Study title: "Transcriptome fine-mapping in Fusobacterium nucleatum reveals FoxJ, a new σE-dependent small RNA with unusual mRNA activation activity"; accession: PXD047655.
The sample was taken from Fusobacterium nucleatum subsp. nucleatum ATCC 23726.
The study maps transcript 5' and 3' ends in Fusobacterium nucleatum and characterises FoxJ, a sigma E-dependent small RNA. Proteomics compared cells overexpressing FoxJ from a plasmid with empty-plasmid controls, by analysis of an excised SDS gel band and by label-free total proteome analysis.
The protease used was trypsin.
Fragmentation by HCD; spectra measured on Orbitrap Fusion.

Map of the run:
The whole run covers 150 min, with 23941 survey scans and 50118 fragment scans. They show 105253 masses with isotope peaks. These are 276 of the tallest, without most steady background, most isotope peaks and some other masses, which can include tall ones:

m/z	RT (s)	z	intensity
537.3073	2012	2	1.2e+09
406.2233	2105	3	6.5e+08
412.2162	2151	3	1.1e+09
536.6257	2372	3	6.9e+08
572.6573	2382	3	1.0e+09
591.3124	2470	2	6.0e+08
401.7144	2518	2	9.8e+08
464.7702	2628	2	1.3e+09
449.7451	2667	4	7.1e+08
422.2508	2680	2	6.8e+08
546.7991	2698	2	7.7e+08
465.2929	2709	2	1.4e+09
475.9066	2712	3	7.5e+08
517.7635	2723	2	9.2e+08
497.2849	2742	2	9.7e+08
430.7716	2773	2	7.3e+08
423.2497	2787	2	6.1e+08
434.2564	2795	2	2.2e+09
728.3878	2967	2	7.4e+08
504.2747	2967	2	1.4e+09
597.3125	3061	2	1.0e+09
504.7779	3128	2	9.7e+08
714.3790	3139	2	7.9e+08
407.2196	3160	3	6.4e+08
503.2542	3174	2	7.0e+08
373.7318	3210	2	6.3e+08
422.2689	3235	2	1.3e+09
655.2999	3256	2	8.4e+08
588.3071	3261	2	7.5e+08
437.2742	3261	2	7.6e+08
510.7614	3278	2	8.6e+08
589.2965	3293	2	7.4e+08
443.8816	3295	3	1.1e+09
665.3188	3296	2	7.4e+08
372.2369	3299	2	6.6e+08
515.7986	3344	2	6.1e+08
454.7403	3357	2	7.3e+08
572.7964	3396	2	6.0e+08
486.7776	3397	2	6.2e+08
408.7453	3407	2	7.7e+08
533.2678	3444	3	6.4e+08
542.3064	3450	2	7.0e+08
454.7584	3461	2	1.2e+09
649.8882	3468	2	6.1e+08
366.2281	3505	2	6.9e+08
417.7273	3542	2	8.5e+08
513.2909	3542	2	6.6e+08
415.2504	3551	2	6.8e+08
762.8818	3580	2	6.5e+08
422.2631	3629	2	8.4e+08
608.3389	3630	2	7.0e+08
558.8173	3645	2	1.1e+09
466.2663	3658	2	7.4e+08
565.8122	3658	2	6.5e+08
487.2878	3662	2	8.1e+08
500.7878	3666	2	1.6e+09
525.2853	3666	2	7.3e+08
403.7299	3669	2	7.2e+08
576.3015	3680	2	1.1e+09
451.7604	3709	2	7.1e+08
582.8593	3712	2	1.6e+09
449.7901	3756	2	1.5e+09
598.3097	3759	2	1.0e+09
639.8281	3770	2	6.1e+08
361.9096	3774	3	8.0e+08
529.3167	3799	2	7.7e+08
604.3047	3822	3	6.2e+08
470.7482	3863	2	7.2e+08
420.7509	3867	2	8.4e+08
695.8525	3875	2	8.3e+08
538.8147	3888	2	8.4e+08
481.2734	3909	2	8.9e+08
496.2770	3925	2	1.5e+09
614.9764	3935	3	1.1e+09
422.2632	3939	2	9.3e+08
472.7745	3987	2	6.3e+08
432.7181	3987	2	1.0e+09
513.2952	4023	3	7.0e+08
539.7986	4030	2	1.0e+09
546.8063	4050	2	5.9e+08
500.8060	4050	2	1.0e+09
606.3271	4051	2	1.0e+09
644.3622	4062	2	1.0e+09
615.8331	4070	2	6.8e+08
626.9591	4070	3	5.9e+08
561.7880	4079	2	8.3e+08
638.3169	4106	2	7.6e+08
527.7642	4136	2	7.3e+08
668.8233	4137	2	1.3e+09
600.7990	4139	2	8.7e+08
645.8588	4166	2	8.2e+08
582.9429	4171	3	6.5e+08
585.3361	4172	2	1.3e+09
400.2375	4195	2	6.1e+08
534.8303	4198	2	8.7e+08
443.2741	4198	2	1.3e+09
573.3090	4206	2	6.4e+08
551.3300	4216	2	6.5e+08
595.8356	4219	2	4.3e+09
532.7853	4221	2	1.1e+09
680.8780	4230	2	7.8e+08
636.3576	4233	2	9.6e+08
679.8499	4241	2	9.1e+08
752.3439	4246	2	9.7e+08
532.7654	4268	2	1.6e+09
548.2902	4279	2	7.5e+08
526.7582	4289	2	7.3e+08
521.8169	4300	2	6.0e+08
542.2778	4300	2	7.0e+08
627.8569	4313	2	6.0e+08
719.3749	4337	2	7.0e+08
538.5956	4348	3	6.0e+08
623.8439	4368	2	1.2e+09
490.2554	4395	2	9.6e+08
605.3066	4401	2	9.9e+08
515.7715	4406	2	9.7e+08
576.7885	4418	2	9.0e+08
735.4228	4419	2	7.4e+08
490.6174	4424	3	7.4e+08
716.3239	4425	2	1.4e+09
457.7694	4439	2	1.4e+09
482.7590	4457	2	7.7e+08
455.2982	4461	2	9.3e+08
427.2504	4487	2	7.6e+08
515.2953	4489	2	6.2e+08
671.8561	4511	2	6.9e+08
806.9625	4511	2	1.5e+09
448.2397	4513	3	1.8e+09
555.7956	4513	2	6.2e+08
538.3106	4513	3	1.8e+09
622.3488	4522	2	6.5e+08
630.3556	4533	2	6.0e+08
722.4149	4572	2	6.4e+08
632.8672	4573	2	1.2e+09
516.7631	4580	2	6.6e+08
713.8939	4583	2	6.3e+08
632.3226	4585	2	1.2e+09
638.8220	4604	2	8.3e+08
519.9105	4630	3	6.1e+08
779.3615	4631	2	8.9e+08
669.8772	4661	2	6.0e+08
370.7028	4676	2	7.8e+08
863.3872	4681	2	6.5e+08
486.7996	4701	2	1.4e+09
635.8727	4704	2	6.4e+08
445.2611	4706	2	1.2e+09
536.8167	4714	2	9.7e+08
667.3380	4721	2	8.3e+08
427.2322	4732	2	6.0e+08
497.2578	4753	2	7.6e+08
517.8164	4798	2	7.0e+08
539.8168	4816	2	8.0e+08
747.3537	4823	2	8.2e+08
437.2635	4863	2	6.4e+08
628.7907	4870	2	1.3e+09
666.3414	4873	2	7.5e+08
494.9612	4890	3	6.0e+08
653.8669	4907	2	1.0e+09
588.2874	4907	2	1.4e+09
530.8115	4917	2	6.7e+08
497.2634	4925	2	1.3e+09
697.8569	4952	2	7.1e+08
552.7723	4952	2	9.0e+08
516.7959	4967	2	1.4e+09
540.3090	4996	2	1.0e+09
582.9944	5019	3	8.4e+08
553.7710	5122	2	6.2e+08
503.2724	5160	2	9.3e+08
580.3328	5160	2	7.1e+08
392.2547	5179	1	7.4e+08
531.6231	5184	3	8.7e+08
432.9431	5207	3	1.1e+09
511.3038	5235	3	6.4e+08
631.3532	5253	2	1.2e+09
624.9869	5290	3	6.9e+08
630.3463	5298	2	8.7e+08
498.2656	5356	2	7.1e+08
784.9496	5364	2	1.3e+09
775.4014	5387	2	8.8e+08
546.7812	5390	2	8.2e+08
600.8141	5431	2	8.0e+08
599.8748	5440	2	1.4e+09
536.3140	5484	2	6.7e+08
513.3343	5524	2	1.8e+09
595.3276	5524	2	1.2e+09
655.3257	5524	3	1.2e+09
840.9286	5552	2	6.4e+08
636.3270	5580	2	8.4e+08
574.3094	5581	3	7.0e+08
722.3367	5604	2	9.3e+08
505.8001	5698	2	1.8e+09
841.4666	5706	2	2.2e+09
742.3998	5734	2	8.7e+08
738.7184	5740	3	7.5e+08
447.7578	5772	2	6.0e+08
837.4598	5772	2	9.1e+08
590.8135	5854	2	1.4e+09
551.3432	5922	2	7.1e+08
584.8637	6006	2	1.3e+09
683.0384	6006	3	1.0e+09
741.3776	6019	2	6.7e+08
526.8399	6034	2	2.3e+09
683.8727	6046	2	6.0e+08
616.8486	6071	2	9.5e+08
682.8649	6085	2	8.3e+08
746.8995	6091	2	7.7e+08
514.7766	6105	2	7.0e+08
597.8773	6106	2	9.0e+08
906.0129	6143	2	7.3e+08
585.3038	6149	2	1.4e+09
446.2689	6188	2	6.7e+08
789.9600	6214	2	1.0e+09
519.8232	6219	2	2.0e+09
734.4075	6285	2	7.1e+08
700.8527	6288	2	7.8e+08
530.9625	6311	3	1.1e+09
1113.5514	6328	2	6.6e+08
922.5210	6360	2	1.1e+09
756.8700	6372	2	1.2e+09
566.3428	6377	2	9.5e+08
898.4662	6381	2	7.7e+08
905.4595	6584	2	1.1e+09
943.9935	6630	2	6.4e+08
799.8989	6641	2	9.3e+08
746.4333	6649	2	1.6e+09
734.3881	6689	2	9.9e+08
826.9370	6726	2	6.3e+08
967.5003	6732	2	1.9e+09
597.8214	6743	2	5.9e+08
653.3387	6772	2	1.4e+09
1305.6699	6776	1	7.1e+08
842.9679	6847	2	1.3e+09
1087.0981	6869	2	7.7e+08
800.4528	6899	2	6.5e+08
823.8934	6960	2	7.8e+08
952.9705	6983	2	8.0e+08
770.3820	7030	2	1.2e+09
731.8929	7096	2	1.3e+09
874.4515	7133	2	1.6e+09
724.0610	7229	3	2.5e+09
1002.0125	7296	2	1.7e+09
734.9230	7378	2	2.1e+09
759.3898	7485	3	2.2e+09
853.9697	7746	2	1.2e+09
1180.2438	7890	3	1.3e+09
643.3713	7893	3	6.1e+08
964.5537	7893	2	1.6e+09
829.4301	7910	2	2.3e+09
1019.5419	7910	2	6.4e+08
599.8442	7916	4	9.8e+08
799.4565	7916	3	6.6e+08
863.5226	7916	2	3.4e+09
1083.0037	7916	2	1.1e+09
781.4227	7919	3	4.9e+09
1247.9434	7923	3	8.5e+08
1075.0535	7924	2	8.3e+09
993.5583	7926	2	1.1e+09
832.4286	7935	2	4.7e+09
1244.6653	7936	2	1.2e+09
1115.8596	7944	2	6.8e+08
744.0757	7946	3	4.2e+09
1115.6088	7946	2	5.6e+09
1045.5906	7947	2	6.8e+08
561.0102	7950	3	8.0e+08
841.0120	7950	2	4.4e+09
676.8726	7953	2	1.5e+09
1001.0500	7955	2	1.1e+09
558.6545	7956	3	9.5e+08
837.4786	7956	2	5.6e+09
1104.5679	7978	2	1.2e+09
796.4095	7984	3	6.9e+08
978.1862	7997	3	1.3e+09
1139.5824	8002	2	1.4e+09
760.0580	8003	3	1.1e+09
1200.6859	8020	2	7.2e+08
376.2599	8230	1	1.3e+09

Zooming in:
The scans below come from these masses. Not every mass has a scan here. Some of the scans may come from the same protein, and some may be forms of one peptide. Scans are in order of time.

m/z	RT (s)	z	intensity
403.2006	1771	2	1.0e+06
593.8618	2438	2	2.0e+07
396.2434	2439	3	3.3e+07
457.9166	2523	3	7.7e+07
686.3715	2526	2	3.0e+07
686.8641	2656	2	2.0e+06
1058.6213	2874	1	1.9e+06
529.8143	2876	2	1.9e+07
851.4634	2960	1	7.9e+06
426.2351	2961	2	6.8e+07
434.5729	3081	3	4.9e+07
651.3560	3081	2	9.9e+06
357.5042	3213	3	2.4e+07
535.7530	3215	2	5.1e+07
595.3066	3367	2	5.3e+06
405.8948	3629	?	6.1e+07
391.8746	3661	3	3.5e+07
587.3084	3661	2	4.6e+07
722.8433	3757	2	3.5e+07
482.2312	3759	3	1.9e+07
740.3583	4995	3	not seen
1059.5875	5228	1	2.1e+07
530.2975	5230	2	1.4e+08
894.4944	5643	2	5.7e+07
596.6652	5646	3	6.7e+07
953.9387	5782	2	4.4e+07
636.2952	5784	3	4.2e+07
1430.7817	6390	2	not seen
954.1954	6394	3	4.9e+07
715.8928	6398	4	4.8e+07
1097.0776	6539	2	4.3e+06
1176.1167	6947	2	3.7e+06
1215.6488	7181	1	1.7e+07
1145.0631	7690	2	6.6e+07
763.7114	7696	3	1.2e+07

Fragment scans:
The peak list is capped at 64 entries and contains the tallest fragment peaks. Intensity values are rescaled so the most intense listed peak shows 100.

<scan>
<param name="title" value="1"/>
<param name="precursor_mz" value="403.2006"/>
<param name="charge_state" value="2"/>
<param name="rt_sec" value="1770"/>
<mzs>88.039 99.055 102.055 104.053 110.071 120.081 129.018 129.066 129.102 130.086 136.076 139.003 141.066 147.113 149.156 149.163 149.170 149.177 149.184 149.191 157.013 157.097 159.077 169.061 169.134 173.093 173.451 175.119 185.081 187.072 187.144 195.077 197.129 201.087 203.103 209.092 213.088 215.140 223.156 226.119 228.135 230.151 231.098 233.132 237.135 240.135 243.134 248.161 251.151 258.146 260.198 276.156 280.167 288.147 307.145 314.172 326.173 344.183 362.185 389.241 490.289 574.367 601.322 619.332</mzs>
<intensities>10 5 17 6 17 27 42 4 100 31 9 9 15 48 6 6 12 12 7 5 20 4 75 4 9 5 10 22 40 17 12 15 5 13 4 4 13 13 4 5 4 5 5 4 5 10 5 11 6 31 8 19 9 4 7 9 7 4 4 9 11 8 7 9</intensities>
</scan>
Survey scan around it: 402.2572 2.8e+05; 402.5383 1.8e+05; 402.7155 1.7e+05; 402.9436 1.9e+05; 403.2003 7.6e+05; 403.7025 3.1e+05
Peak labels: 88.039 is a1, 102.055 is immonium E, 129.102 is y1-18, 130.086 is y1-17, 147.113 is y1, 159.077 is a2, 169.061 is b2-18, 187.072 is b2, 237.135 is y4-17(2+), 258.146 is y2-18, 276.156 is y2, 326.173 is internal ETL-18, 344.183 is internal ETL, 389.241 is y3, 490.289 is y4, 601.322 is y5-18, 619.332 is y5
Sequence: DAETLEK (prob. 98%)

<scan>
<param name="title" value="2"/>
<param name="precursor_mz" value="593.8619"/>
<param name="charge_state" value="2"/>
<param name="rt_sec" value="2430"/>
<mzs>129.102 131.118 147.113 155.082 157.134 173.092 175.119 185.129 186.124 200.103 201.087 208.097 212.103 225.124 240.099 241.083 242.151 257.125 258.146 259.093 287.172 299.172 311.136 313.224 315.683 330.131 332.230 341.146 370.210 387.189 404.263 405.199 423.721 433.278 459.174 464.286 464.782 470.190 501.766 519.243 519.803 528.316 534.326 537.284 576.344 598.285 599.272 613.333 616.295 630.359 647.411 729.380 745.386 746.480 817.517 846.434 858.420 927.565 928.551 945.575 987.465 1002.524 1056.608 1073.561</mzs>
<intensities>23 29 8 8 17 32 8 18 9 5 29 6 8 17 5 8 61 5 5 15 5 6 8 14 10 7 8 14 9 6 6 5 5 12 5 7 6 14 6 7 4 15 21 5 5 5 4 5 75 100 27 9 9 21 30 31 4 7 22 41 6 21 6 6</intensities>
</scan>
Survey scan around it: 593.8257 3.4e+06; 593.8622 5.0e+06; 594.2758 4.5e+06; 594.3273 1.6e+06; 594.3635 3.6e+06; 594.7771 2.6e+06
Peak labels: 129.102 is y1-18, 147.113 is y1, 225.124 is b2-17, 242.151 is b2, 287.172 is internal TGK, 299.172 is internal QAV, 332.230 is y3, 370.210 is b3, 433.278 is y4, 464.286 is y9-18(2+), 464.782 is y9-17(2+), 528.316 is y10-18(2+), 534.326 is y5, 647.411 is y6, 746.480 is y7, 817.517 is y8, 927.565 is y9-18, 928.551 is y9-17, 945.575 is y9, 1056.608 is y10-17
Sequence: LQQAVLTTGKK (prob. 99%)
Further peaks fit a co-eluting peptide: AEEEIPNEEK, 2+, precursor 594.28. Ions: 201.087 is b2, 330.131 is b3, 405.199 is y3, 459.174 is b4, 519.243 is y4, 616.295 is y5, 729.380 is y6, 858.420 is y7, 987.465 is y8

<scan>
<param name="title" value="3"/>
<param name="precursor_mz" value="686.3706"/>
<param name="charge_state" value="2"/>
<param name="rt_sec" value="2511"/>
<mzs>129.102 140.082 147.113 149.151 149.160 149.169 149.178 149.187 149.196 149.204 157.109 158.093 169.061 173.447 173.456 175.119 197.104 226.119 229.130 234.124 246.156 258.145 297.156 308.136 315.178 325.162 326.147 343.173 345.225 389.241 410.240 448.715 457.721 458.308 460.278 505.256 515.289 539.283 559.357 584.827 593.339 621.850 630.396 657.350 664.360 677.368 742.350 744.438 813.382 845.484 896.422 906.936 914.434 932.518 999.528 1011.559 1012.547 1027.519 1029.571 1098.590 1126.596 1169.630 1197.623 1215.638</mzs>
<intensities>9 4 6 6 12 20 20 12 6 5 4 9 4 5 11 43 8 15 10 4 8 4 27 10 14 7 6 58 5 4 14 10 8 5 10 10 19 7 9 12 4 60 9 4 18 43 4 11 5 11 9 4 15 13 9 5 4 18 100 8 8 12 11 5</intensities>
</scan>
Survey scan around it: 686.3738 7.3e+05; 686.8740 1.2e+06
Peak labels: 157.109 is y1-18, 158.093 is y1-17, 169.061 is b2-18, 175.119 is y1, 229.130 is y2-17, 246.156 is y2, 315.178 is a3, 325.162 is b3-18, 326.147 is b3-17, 343.173 is b3, 345.225 is y3, 448.715 is b9-18(2+), 457.721 is b9(2+), 458.308 is y4, 505.256 is b10-18(2+), 515.289 is y10(2+), 559.357 is y5, 584.827 is y11-17(2+), 593.339 is y11(2+), 621.850 is y12(2+), 630.396 is y6, 677.368 is precursor-18(2+), 742.350 is b7, 744.438 is y7, 813.382 is b8, 845.484 is y8, 896.422 is b9-18, 914.434 is b9, 932.518 is y9, 999.528 is a10, 1011.559 is y10-18, 1012.547 is y10-17, 1027.519 is b10, 1029.571 is y10, 1098.590 is a11, 1126.596 is b11, 1169.630 is a12, 1197.623 is b12
Sequence: EGRPSTNATLVAR (prob. 99%)

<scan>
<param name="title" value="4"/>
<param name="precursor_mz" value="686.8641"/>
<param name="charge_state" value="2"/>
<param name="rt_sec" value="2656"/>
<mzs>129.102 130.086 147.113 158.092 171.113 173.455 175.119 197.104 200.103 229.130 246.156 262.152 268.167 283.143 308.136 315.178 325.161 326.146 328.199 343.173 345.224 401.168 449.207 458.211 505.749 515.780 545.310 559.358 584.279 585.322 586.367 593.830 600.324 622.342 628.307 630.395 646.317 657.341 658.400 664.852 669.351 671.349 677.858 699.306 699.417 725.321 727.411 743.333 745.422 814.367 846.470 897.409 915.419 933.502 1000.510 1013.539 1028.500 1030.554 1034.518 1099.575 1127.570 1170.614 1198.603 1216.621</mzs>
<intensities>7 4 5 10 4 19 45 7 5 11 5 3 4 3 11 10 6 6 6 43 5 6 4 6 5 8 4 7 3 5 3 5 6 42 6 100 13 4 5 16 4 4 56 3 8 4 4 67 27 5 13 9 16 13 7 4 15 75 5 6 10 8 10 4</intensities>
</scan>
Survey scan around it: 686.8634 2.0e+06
Relative to scan 3, this peptide measures about 0.99 Da heavier. Shared peaks include scan 3's b3, y1, y2, y3, y5 and y6. Moved by the same mass, divided by the ion's charge: that scan's b7 to 743.333, b8 to 814.367, b9 to 915.419, b9(2+) to 458.211, b10 to 1028.500.
Peak labels: 158.092 is y1-17, 171.113 is internal VA, 175.119 is y1, 229.130 is y2-17, 246.156 is y2, 315.178 is a3, 325.161 is b3-18, 326.146 is b3-17, 328.199 is y3-17, 343.173 is b3, 345.224 is y3, 401.168 is internal PSTN[Deamidated], 449.207 is b9-18(2+), 458.211 is b9(2+), 505.749 is b10-18(2+), 515.780 is y10(2+), 559.358 is y5, 585.322 is y11-17(2+), 593.830 is y11(2+), 622.342 is y12(2+), 628.307 is b6, 630.395 is y6, 677.858 is precursor-18(2+), 725.321 is b7-18, 727.411 is y7-18, 743.333 is b7, 745.422 is y7, 814.367 is b8, 846.470 is y8, 897.409 is b9-18, 915.419 is b9, 933.502 is y9, 1000.510 is a10, 1028.500 is b10, 1030.554 is y10, 1099.575 is a11, 1127.570 is b11, 1170.614 is a12, 1198.603 is b12
Sequence: EGRPSTN[Deamidated]ATLVAR (prob. 99%)

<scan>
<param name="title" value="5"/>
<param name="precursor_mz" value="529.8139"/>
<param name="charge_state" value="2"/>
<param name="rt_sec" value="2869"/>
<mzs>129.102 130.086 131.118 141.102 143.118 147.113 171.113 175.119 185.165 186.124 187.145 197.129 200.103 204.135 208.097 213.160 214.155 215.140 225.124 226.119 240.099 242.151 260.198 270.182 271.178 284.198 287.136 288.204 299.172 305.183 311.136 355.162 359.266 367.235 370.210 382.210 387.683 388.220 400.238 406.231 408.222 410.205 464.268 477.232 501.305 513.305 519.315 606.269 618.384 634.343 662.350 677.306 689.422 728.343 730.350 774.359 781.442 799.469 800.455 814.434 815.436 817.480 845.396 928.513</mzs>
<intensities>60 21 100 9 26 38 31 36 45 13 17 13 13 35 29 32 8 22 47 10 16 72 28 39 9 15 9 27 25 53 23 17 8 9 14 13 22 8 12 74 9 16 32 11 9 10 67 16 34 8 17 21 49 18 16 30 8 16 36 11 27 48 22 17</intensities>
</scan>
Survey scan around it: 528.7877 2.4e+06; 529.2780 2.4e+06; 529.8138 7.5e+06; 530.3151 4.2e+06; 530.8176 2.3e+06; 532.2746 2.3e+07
Against scan 2, this peptide measures about 128.10 Da lighter. Recurring here: that scan's b2, b3 and y1. Moved by the same mass: that scan's y3 to 204.135 (y2 here), y4 to 305.183 (y3 here), y5 to 406.231 (y4 here), y6 to 519.315 (y5 here), y7 to 618.384 (y6 here).
Peak labels: 129.102 is y1-18, 130.086 is y1-17, 143.118 is internal AV-28, 147.113 is y1, 171.113 is internal AV, 185.165 is internal VL-28, 186.124 is y2-18, 187.145 is internal LT-28, 197.129 is internal LT-18, 200.103 is internal QA, 204.135 is y2, 213.160 is internal VL, 214.155 is a2, 215.140 is internal LT, 225.124 is b2-17, 242.151 is b2, 284.198 is internal AVL, 299.172 is internal QAV, 305.183 is y3, 370.210 is b3, 388.220 is y4-18, 400.238 is y8-18(2+), 406.231 is y4, 464.268 is y9-18(2+), 501.305 is y5-18, 519.315 is y5, 618.384 is y6, 689.422 is y7, 799.469 is y8-18, 800.455 is y8-17, 817.480 is y8, 928.513 is y9-17
Sequence: LQQAVLTTGK (prob. 99%)

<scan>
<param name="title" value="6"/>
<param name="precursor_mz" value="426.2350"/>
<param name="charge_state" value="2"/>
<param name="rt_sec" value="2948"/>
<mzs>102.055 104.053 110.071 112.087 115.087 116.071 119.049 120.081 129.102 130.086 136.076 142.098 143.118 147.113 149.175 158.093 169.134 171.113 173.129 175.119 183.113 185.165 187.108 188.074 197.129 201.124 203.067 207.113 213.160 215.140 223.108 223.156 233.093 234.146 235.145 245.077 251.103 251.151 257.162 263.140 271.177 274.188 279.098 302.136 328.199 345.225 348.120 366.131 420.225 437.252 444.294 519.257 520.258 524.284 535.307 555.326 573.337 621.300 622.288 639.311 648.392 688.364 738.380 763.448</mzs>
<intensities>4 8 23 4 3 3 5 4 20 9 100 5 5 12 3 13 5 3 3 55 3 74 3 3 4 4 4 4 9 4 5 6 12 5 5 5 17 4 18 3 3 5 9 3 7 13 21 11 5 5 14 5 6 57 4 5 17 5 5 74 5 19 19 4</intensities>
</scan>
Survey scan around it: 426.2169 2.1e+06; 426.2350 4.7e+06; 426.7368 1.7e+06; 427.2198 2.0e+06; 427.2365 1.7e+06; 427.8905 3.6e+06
Peak labels: 112.087 is immonium R-17, 136.076 is immonium Y, 158.093 is y1-17, 175.119 is y1, 185.165 is a2, 203.067 is internal DS, 213.160 is b2, 223.108 is internal SY-28, 233.093 is internal SY-18, 235.145 is internal YV-28, 251.103 is internal SY, 257.162 is y2-17, 263.140 is internal YV, 274.188 is y2, 302.136 is internal VDS, 348.120 is internal DSY-18, 366.131 is internal DSY, 420.225 is y3-17, 437.252 is y3, 524.284 is y4, 621.300 is y5-18, 622.288 is y5-17, 639.311 is y5, 738.380 is y6
Sequence: LVDSYVR (prob. 99%)

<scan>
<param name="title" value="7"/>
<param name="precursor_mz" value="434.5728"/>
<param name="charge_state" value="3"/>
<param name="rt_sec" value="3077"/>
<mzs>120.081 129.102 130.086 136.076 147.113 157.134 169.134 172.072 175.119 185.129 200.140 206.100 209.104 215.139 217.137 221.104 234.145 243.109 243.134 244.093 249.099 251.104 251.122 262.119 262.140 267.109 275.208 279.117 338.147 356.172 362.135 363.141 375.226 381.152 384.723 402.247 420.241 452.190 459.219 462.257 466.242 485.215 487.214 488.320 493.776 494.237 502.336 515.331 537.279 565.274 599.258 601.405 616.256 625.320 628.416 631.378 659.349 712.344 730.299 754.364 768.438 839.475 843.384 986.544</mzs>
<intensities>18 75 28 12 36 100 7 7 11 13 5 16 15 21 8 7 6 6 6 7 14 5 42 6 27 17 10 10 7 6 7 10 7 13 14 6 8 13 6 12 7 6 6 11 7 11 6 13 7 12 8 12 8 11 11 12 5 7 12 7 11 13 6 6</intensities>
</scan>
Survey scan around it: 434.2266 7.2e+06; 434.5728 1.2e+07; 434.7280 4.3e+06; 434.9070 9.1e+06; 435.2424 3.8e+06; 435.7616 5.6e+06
Peak labels: 120.081 is immonium F, 129.102 is y1-18, 130.086 is y1-17, 147.113 is y1, 157.134 is a2, 185.129 is b2, 275.208 is y2, 338.147 is internal AHE, 356.172 is internal FAH, 363.141 is internal HEN-18, 381.152 is internal HEN, 384.723 is y6(2+), 420.241 is y7(2+), 452.190 is internal AHEN, 485.215 is internal FAHE, 487.214 is internal MFAH, 493.776 is y8(2+), 494.237 is internal HENI, 502.336 is y4, 631.378 is y5, 768.438 is y6, 839.475 is y7, 986.544 is y8
Sequence: AIMFAHENIKK (prob. 99%)
Further peaks fit a co-eluting peptide: IEYSIDK, 2+, precursor 434.23. Ions: 243.134 is b2, 262.140 is y2, 375.226 is y3, 462.257 is y4, 625.320 is y5, 754.364 is y6

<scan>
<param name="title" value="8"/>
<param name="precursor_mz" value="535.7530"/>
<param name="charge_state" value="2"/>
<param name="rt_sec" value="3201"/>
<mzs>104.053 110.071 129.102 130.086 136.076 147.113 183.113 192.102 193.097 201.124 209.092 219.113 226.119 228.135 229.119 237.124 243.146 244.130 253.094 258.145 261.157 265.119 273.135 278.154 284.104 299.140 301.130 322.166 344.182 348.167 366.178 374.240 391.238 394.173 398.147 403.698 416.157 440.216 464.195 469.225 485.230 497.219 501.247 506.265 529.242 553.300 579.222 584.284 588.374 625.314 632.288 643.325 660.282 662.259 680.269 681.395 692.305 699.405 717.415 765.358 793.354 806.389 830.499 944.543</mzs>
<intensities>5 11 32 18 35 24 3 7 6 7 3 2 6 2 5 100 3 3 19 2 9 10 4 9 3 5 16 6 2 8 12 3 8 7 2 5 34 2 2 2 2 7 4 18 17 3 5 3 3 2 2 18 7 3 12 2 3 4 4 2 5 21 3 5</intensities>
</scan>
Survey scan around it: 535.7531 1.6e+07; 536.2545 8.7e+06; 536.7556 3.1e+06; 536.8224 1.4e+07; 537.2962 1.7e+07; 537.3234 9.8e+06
Peak labels: 104.053 is immonium M, 110.071 is immonium H, 129.102 is y1-18, 130.086 is y1-17, 136.076 is immonium Y, 147.113 is y1, 201.124 is internal DL-28, 229.119 is internal DL, 237.124 is a2, 253.094 is internal HD, 265.119 is b2, 273.135 is internal YH-28, 278.154 is y2, 301.130 is internal YH, 322.166 is y5(2+), 366.178 is internal HDL, 391.238 is y3, 403.698 is y6(2+), 416.157 is internal YHD, 464.195 is internal YYH, 485.230 is y7(2+), 497.219 is internal HDLM, 506.265 is y4, 529.242 is internal YHDL, 579.222 is internal YYHD, 625.314 is y5-18, 643.325 is y5, 662.259 is b5-18, 680.269 is b5, 765.358 is a6, 793.354 is b6, 806.389 is y6
Sequence: TYYHDLMK (prob. 99%)

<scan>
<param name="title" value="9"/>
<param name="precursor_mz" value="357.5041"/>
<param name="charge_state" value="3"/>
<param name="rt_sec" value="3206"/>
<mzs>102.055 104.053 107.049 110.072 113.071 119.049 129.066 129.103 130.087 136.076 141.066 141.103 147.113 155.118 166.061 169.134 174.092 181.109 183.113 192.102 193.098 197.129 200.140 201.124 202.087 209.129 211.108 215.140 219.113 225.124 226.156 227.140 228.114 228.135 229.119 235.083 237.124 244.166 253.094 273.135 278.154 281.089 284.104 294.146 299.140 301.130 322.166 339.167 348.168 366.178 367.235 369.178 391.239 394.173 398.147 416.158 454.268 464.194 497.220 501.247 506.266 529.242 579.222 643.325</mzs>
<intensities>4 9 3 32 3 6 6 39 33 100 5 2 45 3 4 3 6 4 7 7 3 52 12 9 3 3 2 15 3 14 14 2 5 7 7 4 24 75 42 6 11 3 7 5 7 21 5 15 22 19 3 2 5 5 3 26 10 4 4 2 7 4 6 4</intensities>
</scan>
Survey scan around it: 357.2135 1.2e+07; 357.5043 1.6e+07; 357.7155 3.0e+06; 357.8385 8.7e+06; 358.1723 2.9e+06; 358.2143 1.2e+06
The same neutral mass as scan 8, in a different charge state and at about the same time. The peaks in common include that scan's y1, y2, y3, y4, y5 and y5(2+).
Peak labels: 104.053 is immonium M, 110.072 is immonium H, 129.103 is y1-18, 130.087 is y1-17, 136.076 is immonium Y, 147.113 is y1, 237.124 is a2, 278.154 is y2, 322.166 is y5(2+), 366.178 is internal HDL, 391.239 is y3, 416.158 is internal YHD, 464.194 is internal YYH, 497.220 is internal HDLM, 506.266 is y4, 529.242 is internal YHDL, 579.222 is internal YYHD, 643.325 is y5
Sequence: TYYHDLMK (prob. 99%)

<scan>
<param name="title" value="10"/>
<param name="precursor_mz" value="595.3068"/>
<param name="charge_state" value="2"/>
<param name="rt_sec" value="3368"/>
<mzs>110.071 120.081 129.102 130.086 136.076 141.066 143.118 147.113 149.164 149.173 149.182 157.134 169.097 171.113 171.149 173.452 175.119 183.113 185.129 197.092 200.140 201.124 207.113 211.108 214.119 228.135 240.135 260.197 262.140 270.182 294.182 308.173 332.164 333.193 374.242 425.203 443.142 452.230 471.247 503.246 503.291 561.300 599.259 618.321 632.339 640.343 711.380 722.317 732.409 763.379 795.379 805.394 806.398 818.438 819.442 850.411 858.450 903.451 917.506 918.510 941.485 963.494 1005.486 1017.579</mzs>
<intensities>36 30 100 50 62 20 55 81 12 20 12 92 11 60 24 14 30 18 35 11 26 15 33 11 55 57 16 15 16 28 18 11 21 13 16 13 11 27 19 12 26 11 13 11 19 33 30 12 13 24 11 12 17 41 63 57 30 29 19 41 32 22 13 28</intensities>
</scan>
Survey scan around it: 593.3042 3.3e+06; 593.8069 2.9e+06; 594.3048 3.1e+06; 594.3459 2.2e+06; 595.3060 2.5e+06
Peak labels: 110.071 is immonium H, 120.081 is immonium F, 129.102 is y1-18, 130.086 is y1-17, 147.113 is y1, 157.134 is a2, 185.129 is b2, 260.197 is y2, 332.164 is b3, 374.242 is y3, 471.247 is y8-64(2+), 503.246 is y8(2+), 640.343 is y5, 711.380 is y6, 858.450 is y7, 941.485 is y8-64, 1005.486 is y8
Sequence: AIM[Oxidation]FAHENIK (prob. 99%)
Further peaks fit a co-eluting peptide: AVVVSLDEAKR, 2+, precursor 593.84. Ions: 171.113 is b2, 175.119 is y1, 270.182 is b3, 503.291 is y4, 618.321 is y5, 818.438 is y7, 917.506 is y8

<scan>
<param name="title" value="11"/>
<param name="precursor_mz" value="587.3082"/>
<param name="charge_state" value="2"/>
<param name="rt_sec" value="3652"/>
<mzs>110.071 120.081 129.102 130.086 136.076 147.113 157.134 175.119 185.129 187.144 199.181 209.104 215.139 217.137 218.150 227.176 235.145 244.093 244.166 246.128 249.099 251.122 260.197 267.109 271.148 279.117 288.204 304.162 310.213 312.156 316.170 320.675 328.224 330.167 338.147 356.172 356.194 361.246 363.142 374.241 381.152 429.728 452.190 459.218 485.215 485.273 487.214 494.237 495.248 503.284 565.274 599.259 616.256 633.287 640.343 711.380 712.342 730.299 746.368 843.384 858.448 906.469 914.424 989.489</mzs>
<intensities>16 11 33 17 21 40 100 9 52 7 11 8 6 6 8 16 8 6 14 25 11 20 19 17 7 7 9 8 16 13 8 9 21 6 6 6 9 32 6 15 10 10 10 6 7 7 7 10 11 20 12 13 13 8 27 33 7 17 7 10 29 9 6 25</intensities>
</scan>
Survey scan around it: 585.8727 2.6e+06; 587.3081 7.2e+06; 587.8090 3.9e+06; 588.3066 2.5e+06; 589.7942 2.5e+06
Compared with scan 10, this peptide measures about 16.00 Da lighter. Shared peaks include that scan's b2, y1, y2, y3, y5, y6 and y7. Moved by the same mass, divided by the ion's charge: scan 10's b3 to 316.170, y8 to 989.489, y8(2+) to 495.248.
Peak labels: 110.071 is immonium H, 120.081 is immonium F, 129.102 is y1-18, 130.086 is y1-17, 147.113 is y1, 157.134 is a2, 185.129 is b2, 209.104 is internal AH, 244.093 is internal EN, 249.099 is internal HE-18, 251.122 is internal MF-28, 260.197 is y2, 267.109 is internal HE, 279.117 is internal MF, 316.170 is b3, 320.675 is y5(2+), 338.147 is internal AHE, 356.172 is internal FAH, 356.194 is y6(2+), 363.142 is internal HEN-18, 374.241 is y3, 381.152 is internal HEN, 429.728 is y7(2+), 452.190 is internal AHEN, 485.215 is internal FAHE, 485.273 is y4-18, 487.214 is internal MFAH, 494.237 is internal HENI, 495.248 is y8(2+), 503.284 is y4, 640.343 is y5, 711.380 is y6, 858.448 is y7, 914.424 is b8, 989.489 is y8
Sequence: AIMFAHENIK (prob. 99%)

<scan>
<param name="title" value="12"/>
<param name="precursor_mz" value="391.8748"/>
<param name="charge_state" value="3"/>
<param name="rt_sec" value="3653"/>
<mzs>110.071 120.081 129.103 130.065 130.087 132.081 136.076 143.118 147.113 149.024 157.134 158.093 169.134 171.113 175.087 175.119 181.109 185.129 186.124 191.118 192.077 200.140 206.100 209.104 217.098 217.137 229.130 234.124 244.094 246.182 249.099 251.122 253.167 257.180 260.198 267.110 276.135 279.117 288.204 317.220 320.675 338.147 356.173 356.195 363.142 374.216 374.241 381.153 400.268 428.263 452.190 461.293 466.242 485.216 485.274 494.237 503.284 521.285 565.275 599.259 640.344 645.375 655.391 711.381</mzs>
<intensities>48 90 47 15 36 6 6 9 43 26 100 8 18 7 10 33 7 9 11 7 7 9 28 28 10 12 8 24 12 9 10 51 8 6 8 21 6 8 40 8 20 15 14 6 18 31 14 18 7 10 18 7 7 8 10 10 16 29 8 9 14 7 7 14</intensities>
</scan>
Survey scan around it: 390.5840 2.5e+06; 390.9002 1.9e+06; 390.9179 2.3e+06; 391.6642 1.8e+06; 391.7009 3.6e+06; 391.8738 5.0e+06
Same neutral mass as scan 11, in a different charge state and at about the same time. Recurring here: that scan's y1, y2, y3, y4, y5, y5(2+), y6 and y6(2+).
Peak labels: 110.071 is immonium H, 120.081 is immonium F, 129.103 is y1-18, 130.087 is y1-17, 147.113 is y1, 157.134 is a2, 185.129 is b2, 260.198 is y2, 320.675 is y5(2+), 338.147 is internal AHE, 356.173 is internal FAH, 356.195 is y6(2+), 363.142 is internal HEN-18, 374.241 is y3, 381.153 is internal HEN, 452.190 is internal AHEN, 485.216 is internal FAHE, 485.274 is y4-18, 494.237 is internal HENI, 503.284 is y4, 640.344 is y5, 711.381 is y6
Sequence: AIMFAHENIK (prob. 99%)

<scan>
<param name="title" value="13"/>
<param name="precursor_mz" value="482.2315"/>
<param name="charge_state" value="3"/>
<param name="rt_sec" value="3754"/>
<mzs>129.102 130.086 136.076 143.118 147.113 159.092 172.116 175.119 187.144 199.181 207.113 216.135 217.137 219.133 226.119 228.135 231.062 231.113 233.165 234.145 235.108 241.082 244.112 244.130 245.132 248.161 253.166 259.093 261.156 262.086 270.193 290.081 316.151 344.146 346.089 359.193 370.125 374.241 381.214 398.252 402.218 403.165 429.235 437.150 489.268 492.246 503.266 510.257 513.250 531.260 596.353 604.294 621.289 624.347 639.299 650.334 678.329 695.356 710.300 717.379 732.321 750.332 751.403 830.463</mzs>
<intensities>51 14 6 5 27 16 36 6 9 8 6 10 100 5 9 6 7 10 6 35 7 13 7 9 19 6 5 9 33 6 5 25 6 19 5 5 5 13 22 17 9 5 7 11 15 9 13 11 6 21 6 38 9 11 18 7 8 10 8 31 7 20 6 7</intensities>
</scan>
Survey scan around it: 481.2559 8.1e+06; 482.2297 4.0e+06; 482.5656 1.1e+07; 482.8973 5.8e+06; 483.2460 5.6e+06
Peak labels: 129.102 is y1-18, 130.086 is y1-17, 147.113 is y1, 216.135 is y2-18, 234.145 is y2, 381.214 is y3, 402.218 is b3, 403.165 is internal IC[Carbamidomethyl]E, 437.150 is internal C[Carbamidomethyl]EF, 492.246 is y4-18, 503.266 is a4, 510.257 is y4, 513.250 is b4-18, 531.260 is b4, 621.289 is y5-18, 639.299 is y5, 650.334 is a5, 678.329 is b5, 750.332 is y6-17
Sequence: KIC[Carbamidomethyl]EFQEEFSK (prob. 99%)

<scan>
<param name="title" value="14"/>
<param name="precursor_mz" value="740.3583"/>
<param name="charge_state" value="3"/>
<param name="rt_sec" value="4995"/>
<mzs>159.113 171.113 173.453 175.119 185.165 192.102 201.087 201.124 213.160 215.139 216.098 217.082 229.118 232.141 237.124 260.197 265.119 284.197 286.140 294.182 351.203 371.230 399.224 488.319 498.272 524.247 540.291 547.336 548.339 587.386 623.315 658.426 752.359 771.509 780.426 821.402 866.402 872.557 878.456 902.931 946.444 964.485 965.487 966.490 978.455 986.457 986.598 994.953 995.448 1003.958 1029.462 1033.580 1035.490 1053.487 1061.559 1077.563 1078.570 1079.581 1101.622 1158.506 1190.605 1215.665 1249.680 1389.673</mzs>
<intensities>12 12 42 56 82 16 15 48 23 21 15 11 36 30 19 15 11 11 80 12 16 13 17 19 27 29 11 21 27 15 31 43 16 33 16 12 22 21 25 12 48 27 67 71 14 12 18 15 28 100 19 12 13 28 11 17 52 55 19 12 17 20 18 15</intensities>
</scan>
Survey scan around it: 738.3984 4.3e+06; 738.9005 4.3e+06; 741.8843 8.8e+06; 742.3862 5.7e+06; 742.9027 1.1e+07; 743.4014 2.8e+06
Peak labels: 175.119 is y1, 185.165 is a2, 213.160 is b2, 232.141 is y2, 524.247 is y4, 623.315 is y5, 752.359 is y6, 821.402 is y13(2+), 866.402 is y7, 902.931 is y14(2+), 946.444 is y15(2+), 994.953 is y16-18(2+), 995.448 is y16-17(2+), 1003.958 is y16(2+), 1029.462 is y8, 1053.487 is y17(2+), 1061.559 is b9, 1158.506 is y9, 1190.605 is b10
Sequence: LVDSYVREVEYNEVYEGR (prob. 99%)

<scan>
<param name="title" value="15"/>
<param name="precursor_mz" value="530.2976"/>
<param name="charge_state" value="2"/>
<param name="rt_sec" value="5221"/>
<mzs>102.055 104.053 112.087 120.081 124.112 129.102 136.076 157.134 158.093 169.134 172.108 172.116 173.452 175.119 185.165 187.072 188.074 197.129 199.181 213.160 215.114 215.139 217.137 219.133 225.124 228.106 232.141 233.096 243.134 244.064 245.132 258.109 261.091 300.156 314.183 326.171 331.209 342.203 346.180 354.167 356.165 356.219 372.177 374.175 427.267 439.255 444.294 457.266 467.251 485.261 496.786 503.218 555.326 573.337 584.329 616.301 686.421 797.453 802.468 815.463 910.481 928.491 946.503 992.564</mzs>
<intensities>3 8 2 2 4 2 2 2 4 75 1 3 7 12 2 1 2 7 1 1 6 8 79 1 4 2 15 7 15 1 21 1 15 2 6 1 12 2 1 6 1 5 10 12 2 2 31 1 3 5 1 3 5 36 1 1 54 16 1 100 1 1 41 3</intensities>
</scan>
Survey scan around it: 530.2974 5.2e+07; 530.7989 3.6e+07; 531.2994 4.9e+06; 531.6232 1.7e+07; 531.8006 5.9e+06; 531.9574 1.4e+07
Peak labels: 102.055 is immonium E, 104.053 is immonium M, 112.087 is immonium R-17, 158.093 is y1-17, 175.119 is y1, 185.165 is internal LV-28, 213.160 is internal LV, 215.114 is y2-17, 215.139 is internal EL-28, 217.137 is a2, 225.124 is internal EL-18, 232.141 is y2, 233.096 is internal ME-28, 243.134 is internal EL, 245.132 is b2, 261.091 is internal ME, 314.183 is y3-17, 331.209 is y3, 342.203 is internal ELV, 346.180 is a3, 354.167 is internal ELE-18, 356.165 is b3-18, 356.219 is internal LEL, 372.177 is internal ELE, 374.175 is b3, 427.267 is y4-17, 444.294 is y4, 485.261 is internal ELEL, 503.218 is internal MELE, 555.326 is y5-18, 573.337 is y5, 616.301 is b5, 686.421 is y6, 797.453 is y7-18, 815.463 is y7, 928.491 is y8-18, 946.503 is y8
Sequence: IMELELVGR (prob. 99%)

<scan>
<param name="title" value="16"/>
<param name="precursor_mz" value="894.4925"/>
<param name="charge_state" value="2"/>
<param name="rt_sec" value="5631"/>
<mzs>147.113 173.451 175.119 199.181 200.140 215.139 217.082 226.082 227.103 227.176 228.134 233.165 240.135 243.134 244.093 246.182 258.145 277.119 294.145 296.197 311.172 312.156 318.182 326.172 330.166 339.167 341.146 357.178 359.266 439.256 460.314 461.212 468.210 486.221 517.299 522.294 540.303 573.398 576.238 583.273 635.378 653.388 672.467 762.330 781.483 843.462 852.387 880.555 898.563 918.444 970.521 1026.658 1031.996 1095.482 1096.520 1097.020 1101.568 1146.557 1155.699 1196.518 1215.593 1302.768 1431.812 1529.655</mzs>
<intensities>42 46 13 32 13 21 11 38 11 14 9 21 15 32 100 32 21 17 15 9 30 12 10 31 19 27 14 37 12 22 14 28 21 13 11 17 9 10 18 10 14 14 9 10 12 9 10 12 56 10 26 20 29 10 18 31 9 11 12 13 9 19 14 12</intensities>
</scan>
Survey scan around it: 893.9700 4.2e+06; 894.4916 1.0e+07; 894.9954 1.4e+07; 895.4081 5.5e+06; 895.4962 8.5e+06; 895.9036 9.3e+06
Peak labels: 147.113 is y1, 200.140 is internal NI-28, 215.139 is internal LT, 226.082 is b2-18, 227.103 is internal PE, 228.134 is internal NI, 240.135 is internal EK-18, 243.134 is internal IE, 244.093 is b2, 246.182 is y2, 258.145 is internal EK, 277.119 is internal EF, 326.172 is internal PEV, 339.167 is b3-18, 357.178 is b3, 359.266 is y3, 439.256 is internal PEVL, 460.314 is y4, 468.210 is b4-18, 486.221 is b4, 540.303 is internal PEVLT, 573.398 is y5, 653.388 is internal PEVLTL, 672.467 is y6, 762.330 is b6, 880.555 is y8-18, 898.563 is y8, 1026.658 is y9, 1155.699 is y10, 1215.593 is b10, 1302.768 is y11, 1431.812 is y12
Sequence: ENIEFEKPEVLTLVK (prob. 99%)

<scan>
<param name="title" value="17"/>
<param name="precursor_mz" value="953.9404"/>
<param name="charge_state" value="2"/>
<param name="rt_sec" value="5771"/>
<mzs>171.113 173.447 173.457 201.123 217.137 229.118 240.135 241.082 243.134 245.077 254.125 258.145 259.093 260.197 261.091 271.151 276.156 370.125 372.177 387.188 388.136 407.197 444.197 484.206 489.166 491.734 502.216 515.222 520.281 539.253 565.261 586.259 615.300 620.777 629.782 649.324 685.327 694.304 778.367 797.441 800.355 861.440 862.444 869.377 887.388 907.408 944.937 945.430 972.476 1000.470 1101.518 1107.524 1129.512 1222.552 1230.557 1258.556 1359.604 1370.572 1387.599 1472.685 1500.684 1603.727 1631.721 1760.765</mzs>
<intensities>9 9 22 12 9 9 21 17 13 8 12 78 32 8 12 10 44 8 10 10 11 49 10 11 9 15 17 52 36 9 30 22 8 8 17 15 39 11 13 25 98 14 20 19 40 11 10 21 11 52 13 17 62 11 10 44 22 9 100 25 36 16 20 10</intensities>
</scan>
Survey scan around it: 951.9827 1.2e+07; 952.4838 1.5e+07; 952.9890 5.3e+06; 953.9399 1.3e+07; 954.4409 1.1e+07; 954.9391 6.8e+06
Peak labels: 171.113 is internal AV, 201.123 is internal SL, 241.082 is internal EE-18, 243.134 is internal LE, 245.077 is internal ED, 254.125 is b2-17, 258.145 is y2-18, 259.093 is internal EE, 261.091 is internal ME, 271.151 is b2, 276.156 is y2, 370.125 is internal EEE-18, 372.177 is internal LEE, 388.136 is internal EEE, 407.197 is y3, 444.197 is b8(2+), 491.734 is b9-18(2+), 515.222 is b4, 520.281 is y4, 565.261 is b10(2+), 586.259 is b5, 620.777 is b11-18(2+), 629.782 is b11(2+), 649.324 is y5, 685.327 is b6, 694.304 is b12(2+), 778.367 is y6, 800.355 is b7, 869.377 is b8-18, 887.388 is b8, 907.408 is y7, 944.937 is precursor-18(2+), 945.430 is precursor-17(2+), 972.476 is a9, 1000.470 is b9, 1101.518 is a10, 1107.524 is y9, 1129.512 is b10, 1222.552 is y10, 1230.557 is a11, 1258.556 is b11, 1359.604 is a12, 1370.572 is b12-17, 1387.599 is b12, 1472.685 is a13, 1500.684 is b13, 1603.727 is a14, 1631.721 is b14, 1760.765 is b15
Sequence: NREDAVDSLEEELMEK (prob. 99%)

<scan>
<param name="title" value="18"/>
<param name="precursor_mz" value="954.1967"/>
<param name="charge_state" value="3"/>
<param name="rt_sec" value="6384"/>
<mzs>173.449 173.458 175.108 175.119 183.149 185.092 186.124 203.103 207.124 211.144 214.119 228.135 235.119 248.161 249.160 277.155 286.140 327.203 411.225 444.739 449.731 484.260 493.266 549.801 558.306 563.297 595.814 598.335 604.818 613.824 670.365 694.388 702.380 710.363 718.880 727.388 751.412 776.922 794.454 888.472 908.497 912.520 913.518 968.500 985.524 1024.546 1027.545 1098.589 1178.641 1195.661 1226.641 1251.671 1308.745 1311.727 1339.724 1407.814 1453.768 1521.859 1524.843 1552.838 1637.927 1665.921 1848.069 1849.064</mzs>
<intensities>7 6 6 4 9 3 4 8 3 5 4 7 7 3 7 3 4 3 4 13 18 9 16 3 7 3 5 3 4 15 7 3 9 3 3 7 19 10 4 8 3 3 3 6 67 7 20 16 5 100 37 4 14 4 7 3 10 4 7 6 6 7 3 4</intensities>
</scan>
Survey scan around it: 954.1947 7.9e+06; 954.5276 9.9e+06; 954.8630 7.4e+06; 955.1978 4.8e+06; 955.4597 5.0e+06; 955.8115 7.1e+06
Peak labels: 175.108 is a2, 175.119 is y1, 183.149 is internal PL-28, 185.092 is b2-18, 186.124 is internal NV-28, 203.103 is b2, 207.124 is internal PH-28, 211.144 is internal PL, 214.119 is internal NV, 228.135 is internal IN, 235.119 is internal PH, 286.140 is b3-18, 327.203 is internal INV, 444.739 is y8(2+), 484.260 is y9-18(2+), 493.266 is y9(2+), 563.297 is internal PHGSAL, 598.335 is y11(2+), 604.818 is b11-18(2+), 613.824 is b11(2+), 670.365 is b12(2+), 694.388 is y6, 702.380 is b6, 718.880 is b13-17(2+), 727.388 is b13(2+), 751.412 is y7, 776.922 is b14(2+), 888.472 is y8, 912.520 is b8, 913.518 is b8 M+1, 968.500 is y9-17, 985.524 is y9, 1027.545 is b9, 1098.589 is b10, 1178.641 is y11-17, 1195.661 is y11, 1226.641 is b11, 1308.745 is y12, 1311.727 is a12, 1339.724 is b12, 1407.814 is y13, 1453.768 is b13, 1521.859 is y14, 1524.843 is a14, 1552.838 is b14, 1637.927 is a15, 1665.921 is b15
Sequence: TTTEIRPLDAQINVLPIPHGSALFTR (prob. 99%)

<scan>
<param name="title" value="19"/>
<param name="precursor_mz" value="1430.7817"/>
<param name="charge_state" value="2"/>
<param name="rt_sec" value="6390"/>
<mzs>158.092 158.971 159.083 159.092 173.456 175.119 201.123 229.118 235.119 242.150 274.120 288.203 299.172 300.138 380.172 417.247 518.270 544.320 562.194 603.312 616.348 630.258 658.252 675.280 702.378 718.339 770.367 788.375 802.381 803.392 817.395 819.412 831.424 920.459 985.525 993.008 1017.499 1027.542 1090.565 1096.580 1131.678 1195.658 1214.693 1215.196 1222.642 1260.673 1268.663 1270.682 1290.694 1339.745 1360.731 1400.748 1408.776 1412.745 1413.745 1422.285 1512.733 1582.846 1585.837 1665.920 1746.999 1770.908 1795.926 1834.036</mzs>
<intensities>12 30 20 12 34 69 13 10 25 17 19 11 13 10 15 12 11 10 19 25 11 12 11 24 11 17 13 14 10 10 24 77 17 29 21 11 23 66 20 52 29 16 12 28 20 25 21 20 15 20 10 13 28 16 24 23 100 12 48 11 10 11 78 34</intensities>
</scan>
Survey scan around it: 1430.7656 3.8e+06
Same neutral mass as scan 18, at another charge and at about the same time. Shared peaks include that scan's b6, b9, b15, y1, y9 and y11.
Peak labels: 158.092 is y1-17, 175.119 is y1, 702.378 is b6, 985.525 is y9, 1027.542 is b9, 1195.658 is y11, 1214.693 is y22(2+), 1215.196 is y22(2+) M+1, 1422.285 is precursor-17(2+), 1665.920 is b15, 1834.036 is y17
Sequence: TTTEIRPLDAQINVLPIPHGSALFTR (prob. 90%)

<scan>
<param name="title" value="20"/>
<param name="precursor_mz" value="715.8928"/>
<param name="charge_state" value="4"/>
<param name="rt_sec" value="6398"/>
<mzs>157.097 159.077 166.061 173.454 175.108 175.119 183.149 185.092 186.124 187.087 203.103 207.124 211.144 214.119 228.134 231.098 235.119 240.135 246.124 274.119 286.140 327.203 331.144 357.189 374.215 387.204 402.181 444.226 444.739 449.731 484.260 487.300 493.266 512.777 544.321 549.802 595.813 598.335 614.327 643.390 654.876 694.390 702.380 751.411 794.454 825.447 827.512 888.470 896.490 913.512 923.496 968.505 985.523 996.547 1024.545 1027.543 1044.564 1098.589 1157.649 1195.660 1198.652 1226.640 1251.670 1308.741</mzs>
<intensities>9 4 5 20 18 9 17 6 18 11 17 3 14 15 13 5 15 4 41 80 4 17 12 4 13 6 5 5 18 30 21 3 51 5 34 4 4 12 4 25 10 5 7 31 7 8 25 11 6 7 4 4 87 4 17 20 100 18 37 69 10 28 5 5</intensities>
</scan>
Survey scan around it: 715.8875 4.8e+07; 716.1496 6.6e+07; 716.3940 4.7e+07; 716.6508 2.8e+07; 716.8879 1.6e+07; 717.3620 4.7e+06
The same neutral mass as scan 19, at another charge and at about the same time. The peaks in common include scan 19's b6, b9, y1, y9 and y11.
Peak labels: 159.077 is internal SA, 175.108 is a2, 175.119 is y1, 183.149 is internal PL-28, 185.092 is b2-18, 186.124 is internal NV-28, 203.103 is b2, 207.124 is internal PH-28, 211.144 is internal PL, 214.119 is internal NV, 228.134 is internal IN, 231.098 is internal TE, 235.119 is internal PH, 286.140 is b3-18, 327.203 is internal INV, 444.739 is y8(2+), 484.260 is y9-18(2+), 493.266 is y9(2+), 598.335 is y11(2+), 654.876 is y12(2+), 694.390 is y6, 702.380 is b6, 751.411 is y7, 888.470 is y8, 968.505 is y9-17, 985.523 is y9, 1027.543 is b9, 1098.589 is b10, 1195.660 is y11, 1198.652 is a11, 1226.640 is b11, 1308.741 is y12
Sequence: TTTEIRPLDAQINVLPIPHGSALFTR (prob. 90%)

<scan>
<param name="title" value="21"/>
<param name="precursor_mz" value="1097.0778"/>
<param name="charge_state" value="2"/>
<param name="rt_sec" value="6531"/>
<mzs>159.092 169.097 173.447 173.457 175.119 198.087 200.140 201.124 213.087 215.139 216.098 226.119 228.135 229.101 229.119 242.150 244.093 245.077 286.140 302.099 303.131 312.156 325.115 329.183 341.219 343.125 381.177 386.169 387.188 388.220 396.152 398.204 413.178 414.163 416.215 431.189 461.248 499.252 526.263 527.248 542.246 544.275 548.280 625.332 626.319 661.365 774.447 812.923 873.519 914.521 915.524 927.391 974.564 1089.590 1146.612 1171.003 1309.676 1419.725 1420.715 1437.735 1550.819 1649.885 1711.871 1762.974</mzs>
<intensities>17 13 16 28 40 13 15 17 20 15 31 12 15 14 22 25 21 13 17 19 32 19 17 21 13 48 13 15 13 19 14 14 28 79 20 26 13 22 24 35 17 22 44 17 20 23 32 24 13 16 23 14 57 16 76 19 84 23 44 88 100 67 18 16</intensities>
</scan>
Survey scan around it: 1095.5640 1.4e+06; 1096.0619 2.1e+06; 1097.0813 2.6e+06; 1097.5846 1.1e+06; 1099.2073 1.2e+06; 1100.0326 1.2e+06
Peak labels: 175.119 is y1, 198.087 is b2-18, 201.124 is internal TV, 216.098 is b2, 242.150 is internal IQ, 303.131 is b3, 329.183 is internal SGAI, 341.219 is internal VIQ, 343.125 is b4-17, 413.178 is b5-18, 414.163 is b5-17, 431.189 is b5, 461.248 is y4, 526.263 is b6-18, 527.248 is b6-17, 544.275 is b6, 548.280 is y5, 625.332 is b7-18, 626.319 is b7-17, 661.365 is y6, 774.447 is y7, 873.519 is y8, 974.564 is y9, 1089.590 is y10, 1146.612 is y11, 1309.676 is y12, 1419.725 is b14, 1420.715 is y13-17, 1437.735 is y13, 1550.819 is y14, 1649.885 is y15, 1762.974 is y16
Sequence: QSSGAIVIQYGDTVLLSTANR (prob. 99%)

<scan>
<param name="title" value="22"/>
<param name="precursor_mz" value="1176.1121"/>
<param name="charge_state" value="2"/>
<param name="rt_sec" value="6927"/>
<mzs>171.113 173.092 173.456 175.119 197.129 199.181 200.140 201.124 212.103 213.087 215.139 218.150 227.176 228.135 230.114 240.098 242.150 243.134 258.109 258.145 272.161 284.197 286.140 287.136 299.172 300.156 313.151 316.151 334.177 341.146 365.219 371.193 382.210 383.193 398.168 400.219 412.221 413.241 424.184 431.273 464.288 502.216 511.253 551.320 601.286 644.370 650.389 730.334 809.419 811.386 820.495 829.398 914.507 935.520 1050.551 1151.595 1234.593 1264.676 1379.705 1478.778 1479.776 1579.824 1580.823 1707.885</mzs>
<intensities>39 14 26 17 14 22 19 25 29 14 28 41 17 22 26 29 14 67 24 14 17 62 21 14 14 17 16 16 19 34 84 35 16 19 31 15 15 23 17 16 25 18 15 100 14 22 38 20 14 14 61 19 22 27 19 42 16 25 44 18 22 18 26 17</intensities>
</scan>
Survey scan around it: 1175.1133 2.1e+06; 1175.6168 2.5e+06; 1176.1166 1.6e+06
Peak labels: 171.113 is b2, 197.129 is internal IT-18, 199.181 is internal II-28, 200.140 is y2-18, 201.124 is y2-17, 212.103 is internal QT-18, 215.139 is internal IT, 218.150 is y2, 227.176 is internal II, 230.114 is internal QT, 284.197 is b3, 286.140 is internal DGL, 287.136 is internal QTG, 316.151 is internal TVD, 334.177 is internal SVF, 365.219 is y3, 464.288 is y4, 551.320 is y5, 650.389 is y6, 820.495 is y8, 935.520 is y9, 1050.551 is y10, 1151.595 is y11, 1264.676 is y12, 1379.705 is y13, 1478.778 is y14, 1479.776 is y14 M+1, 1579.824 is y15, 1580.823 is y15 M+1
Sequence: GIIDQTGSTVDITDDGLVSVFAK (prob. 90%)

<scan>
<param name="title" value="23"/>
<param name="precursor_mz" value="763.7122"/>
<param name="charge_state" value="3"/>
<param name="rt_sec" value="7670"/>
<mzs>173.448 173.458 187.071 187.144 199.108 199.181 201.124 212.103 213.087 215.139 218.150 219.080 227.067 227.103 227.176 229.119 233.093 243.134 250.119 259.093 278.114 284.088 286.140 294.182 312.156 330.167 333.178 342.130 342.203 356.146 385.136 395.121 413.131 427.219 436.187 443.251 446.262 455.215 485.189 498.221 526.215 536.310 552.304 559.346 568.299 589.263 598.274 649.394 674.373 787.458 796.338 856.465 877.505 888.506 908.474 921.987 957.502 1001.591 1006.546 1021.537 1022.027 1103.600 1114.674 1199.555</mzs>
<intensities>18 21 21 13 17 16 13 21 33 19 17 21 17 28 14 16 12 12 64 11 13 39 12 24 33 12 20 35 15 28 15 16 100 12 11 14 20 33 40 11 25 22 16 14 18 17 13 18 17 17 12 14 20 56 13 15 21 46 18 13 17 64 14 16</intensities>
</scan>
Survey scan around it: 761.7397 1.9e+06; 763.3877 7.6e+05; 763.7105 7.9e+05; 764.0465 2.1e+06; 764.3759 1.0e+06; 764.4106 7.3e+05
Peak labels: 250.119 is a2, 278.114 is b2, 294.182 is y2, 536.310 is y4, 552.304 is y9(2+), 589.263 is b5, 649.394 is y5, 877.505 is y7, 1006.546 is y8, 1103.600 is y9
Sequence: NYPDVPEEELPEDIILEFK (prob. 90%)

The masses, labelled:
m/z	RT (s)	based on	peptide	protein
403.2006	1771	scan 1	DAETLEK	a variant or close relative of pnp
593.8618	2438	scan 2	LQQAVLTTGKK	pnp
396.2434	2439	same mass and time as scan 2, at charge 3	LQQAVLTTGKK	pnp
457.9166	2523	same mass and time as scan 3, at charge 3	EGRPSTNATLVAR	pnp
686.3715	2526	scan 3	EGRPSTNATLVAR	pnp
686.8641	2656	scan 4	EGRPSTN[Deamidated]ATLVAR	pnp
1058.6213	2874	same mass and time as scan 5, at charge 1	LQQAVLTTGK	pnp
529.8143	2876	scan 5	LQQAVLTTGK	pnp
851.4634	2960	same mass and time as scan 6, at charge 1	LVDSYVR	a variant or close relative of pnp
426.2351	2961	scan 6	LVDSYVR	a variant or close relative of pnp
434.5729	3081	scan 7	AIMFAHENIKK	pnp
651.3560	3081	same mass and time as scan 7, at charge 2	AIMFAHENIKK	pnp
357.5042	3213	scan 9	TYYHDLMK	pnp
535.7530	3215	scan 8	TYYHDLMK	pnp
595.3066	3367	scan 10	AIM[Oxidation]FAHENIK	pnp
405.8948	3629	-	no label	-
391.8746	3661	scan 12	AIMFAHENIK	pnp
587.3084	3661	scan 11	AIMFAHENIK	pnp
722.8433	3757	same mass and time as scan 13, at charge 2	KIC[Carbamidomethyl]EFQEEFSK	pnp
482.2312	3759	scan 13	KIC[Carbamidomethyl]EFQEEFSK	pnp
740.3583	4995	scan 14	LVDSYVREVEYNEVYEGR	a variant or close relative of pnp
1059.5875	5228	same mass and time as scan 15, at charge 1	IMELELVGR	a variant or close relative of pnp
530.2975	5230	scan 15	IMELELVGR	a variant or close relative of pnp
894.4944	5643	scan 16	ENIEFEKPEVLTLVK	pnp
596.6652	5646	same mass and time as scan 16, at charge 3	ENIEFEKPEVLTLVK	pnp
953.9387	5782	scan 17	NREDAVDSLEEELMEK	pnp
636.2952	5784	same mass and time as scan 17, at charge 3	NREDAVDSLEEELMEK	pnp
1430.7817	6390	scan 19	TTTEIRPLDAQINVLPIPHGSALFTR	pnp
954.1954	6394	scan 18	TTTEIRPLDAQINVLPIPHGSALFTR	pnp
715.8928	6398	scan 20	TTTEIRPLDAQINVLPIPHGSALFTR	pnp
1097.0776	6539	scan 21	QSSGAIVIQYGDTVLLSTANR	pnp
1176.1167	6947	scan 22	GIIDQTGSTVDITDDGLVSVFAK	a variant or close relative of pnp
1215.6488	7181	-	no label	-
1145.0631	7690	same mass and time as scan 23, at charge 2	NYPDVPEEELPEDIILEFK	pnp
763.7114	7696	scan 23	NYPDVPEEELPEDIILEFK	pnp

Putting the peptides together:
- Scans 1, 2, 3, 4, 5, 6, 7, 8, 9, 10, 11, 12, 13, 14, 15, 16, 17, 18, 19, 20, 21, 22 and 23: 17 peptides of Polyribonucleotide nucleotidyltransferase (pnp, Q8RIA1) or of its close relatives.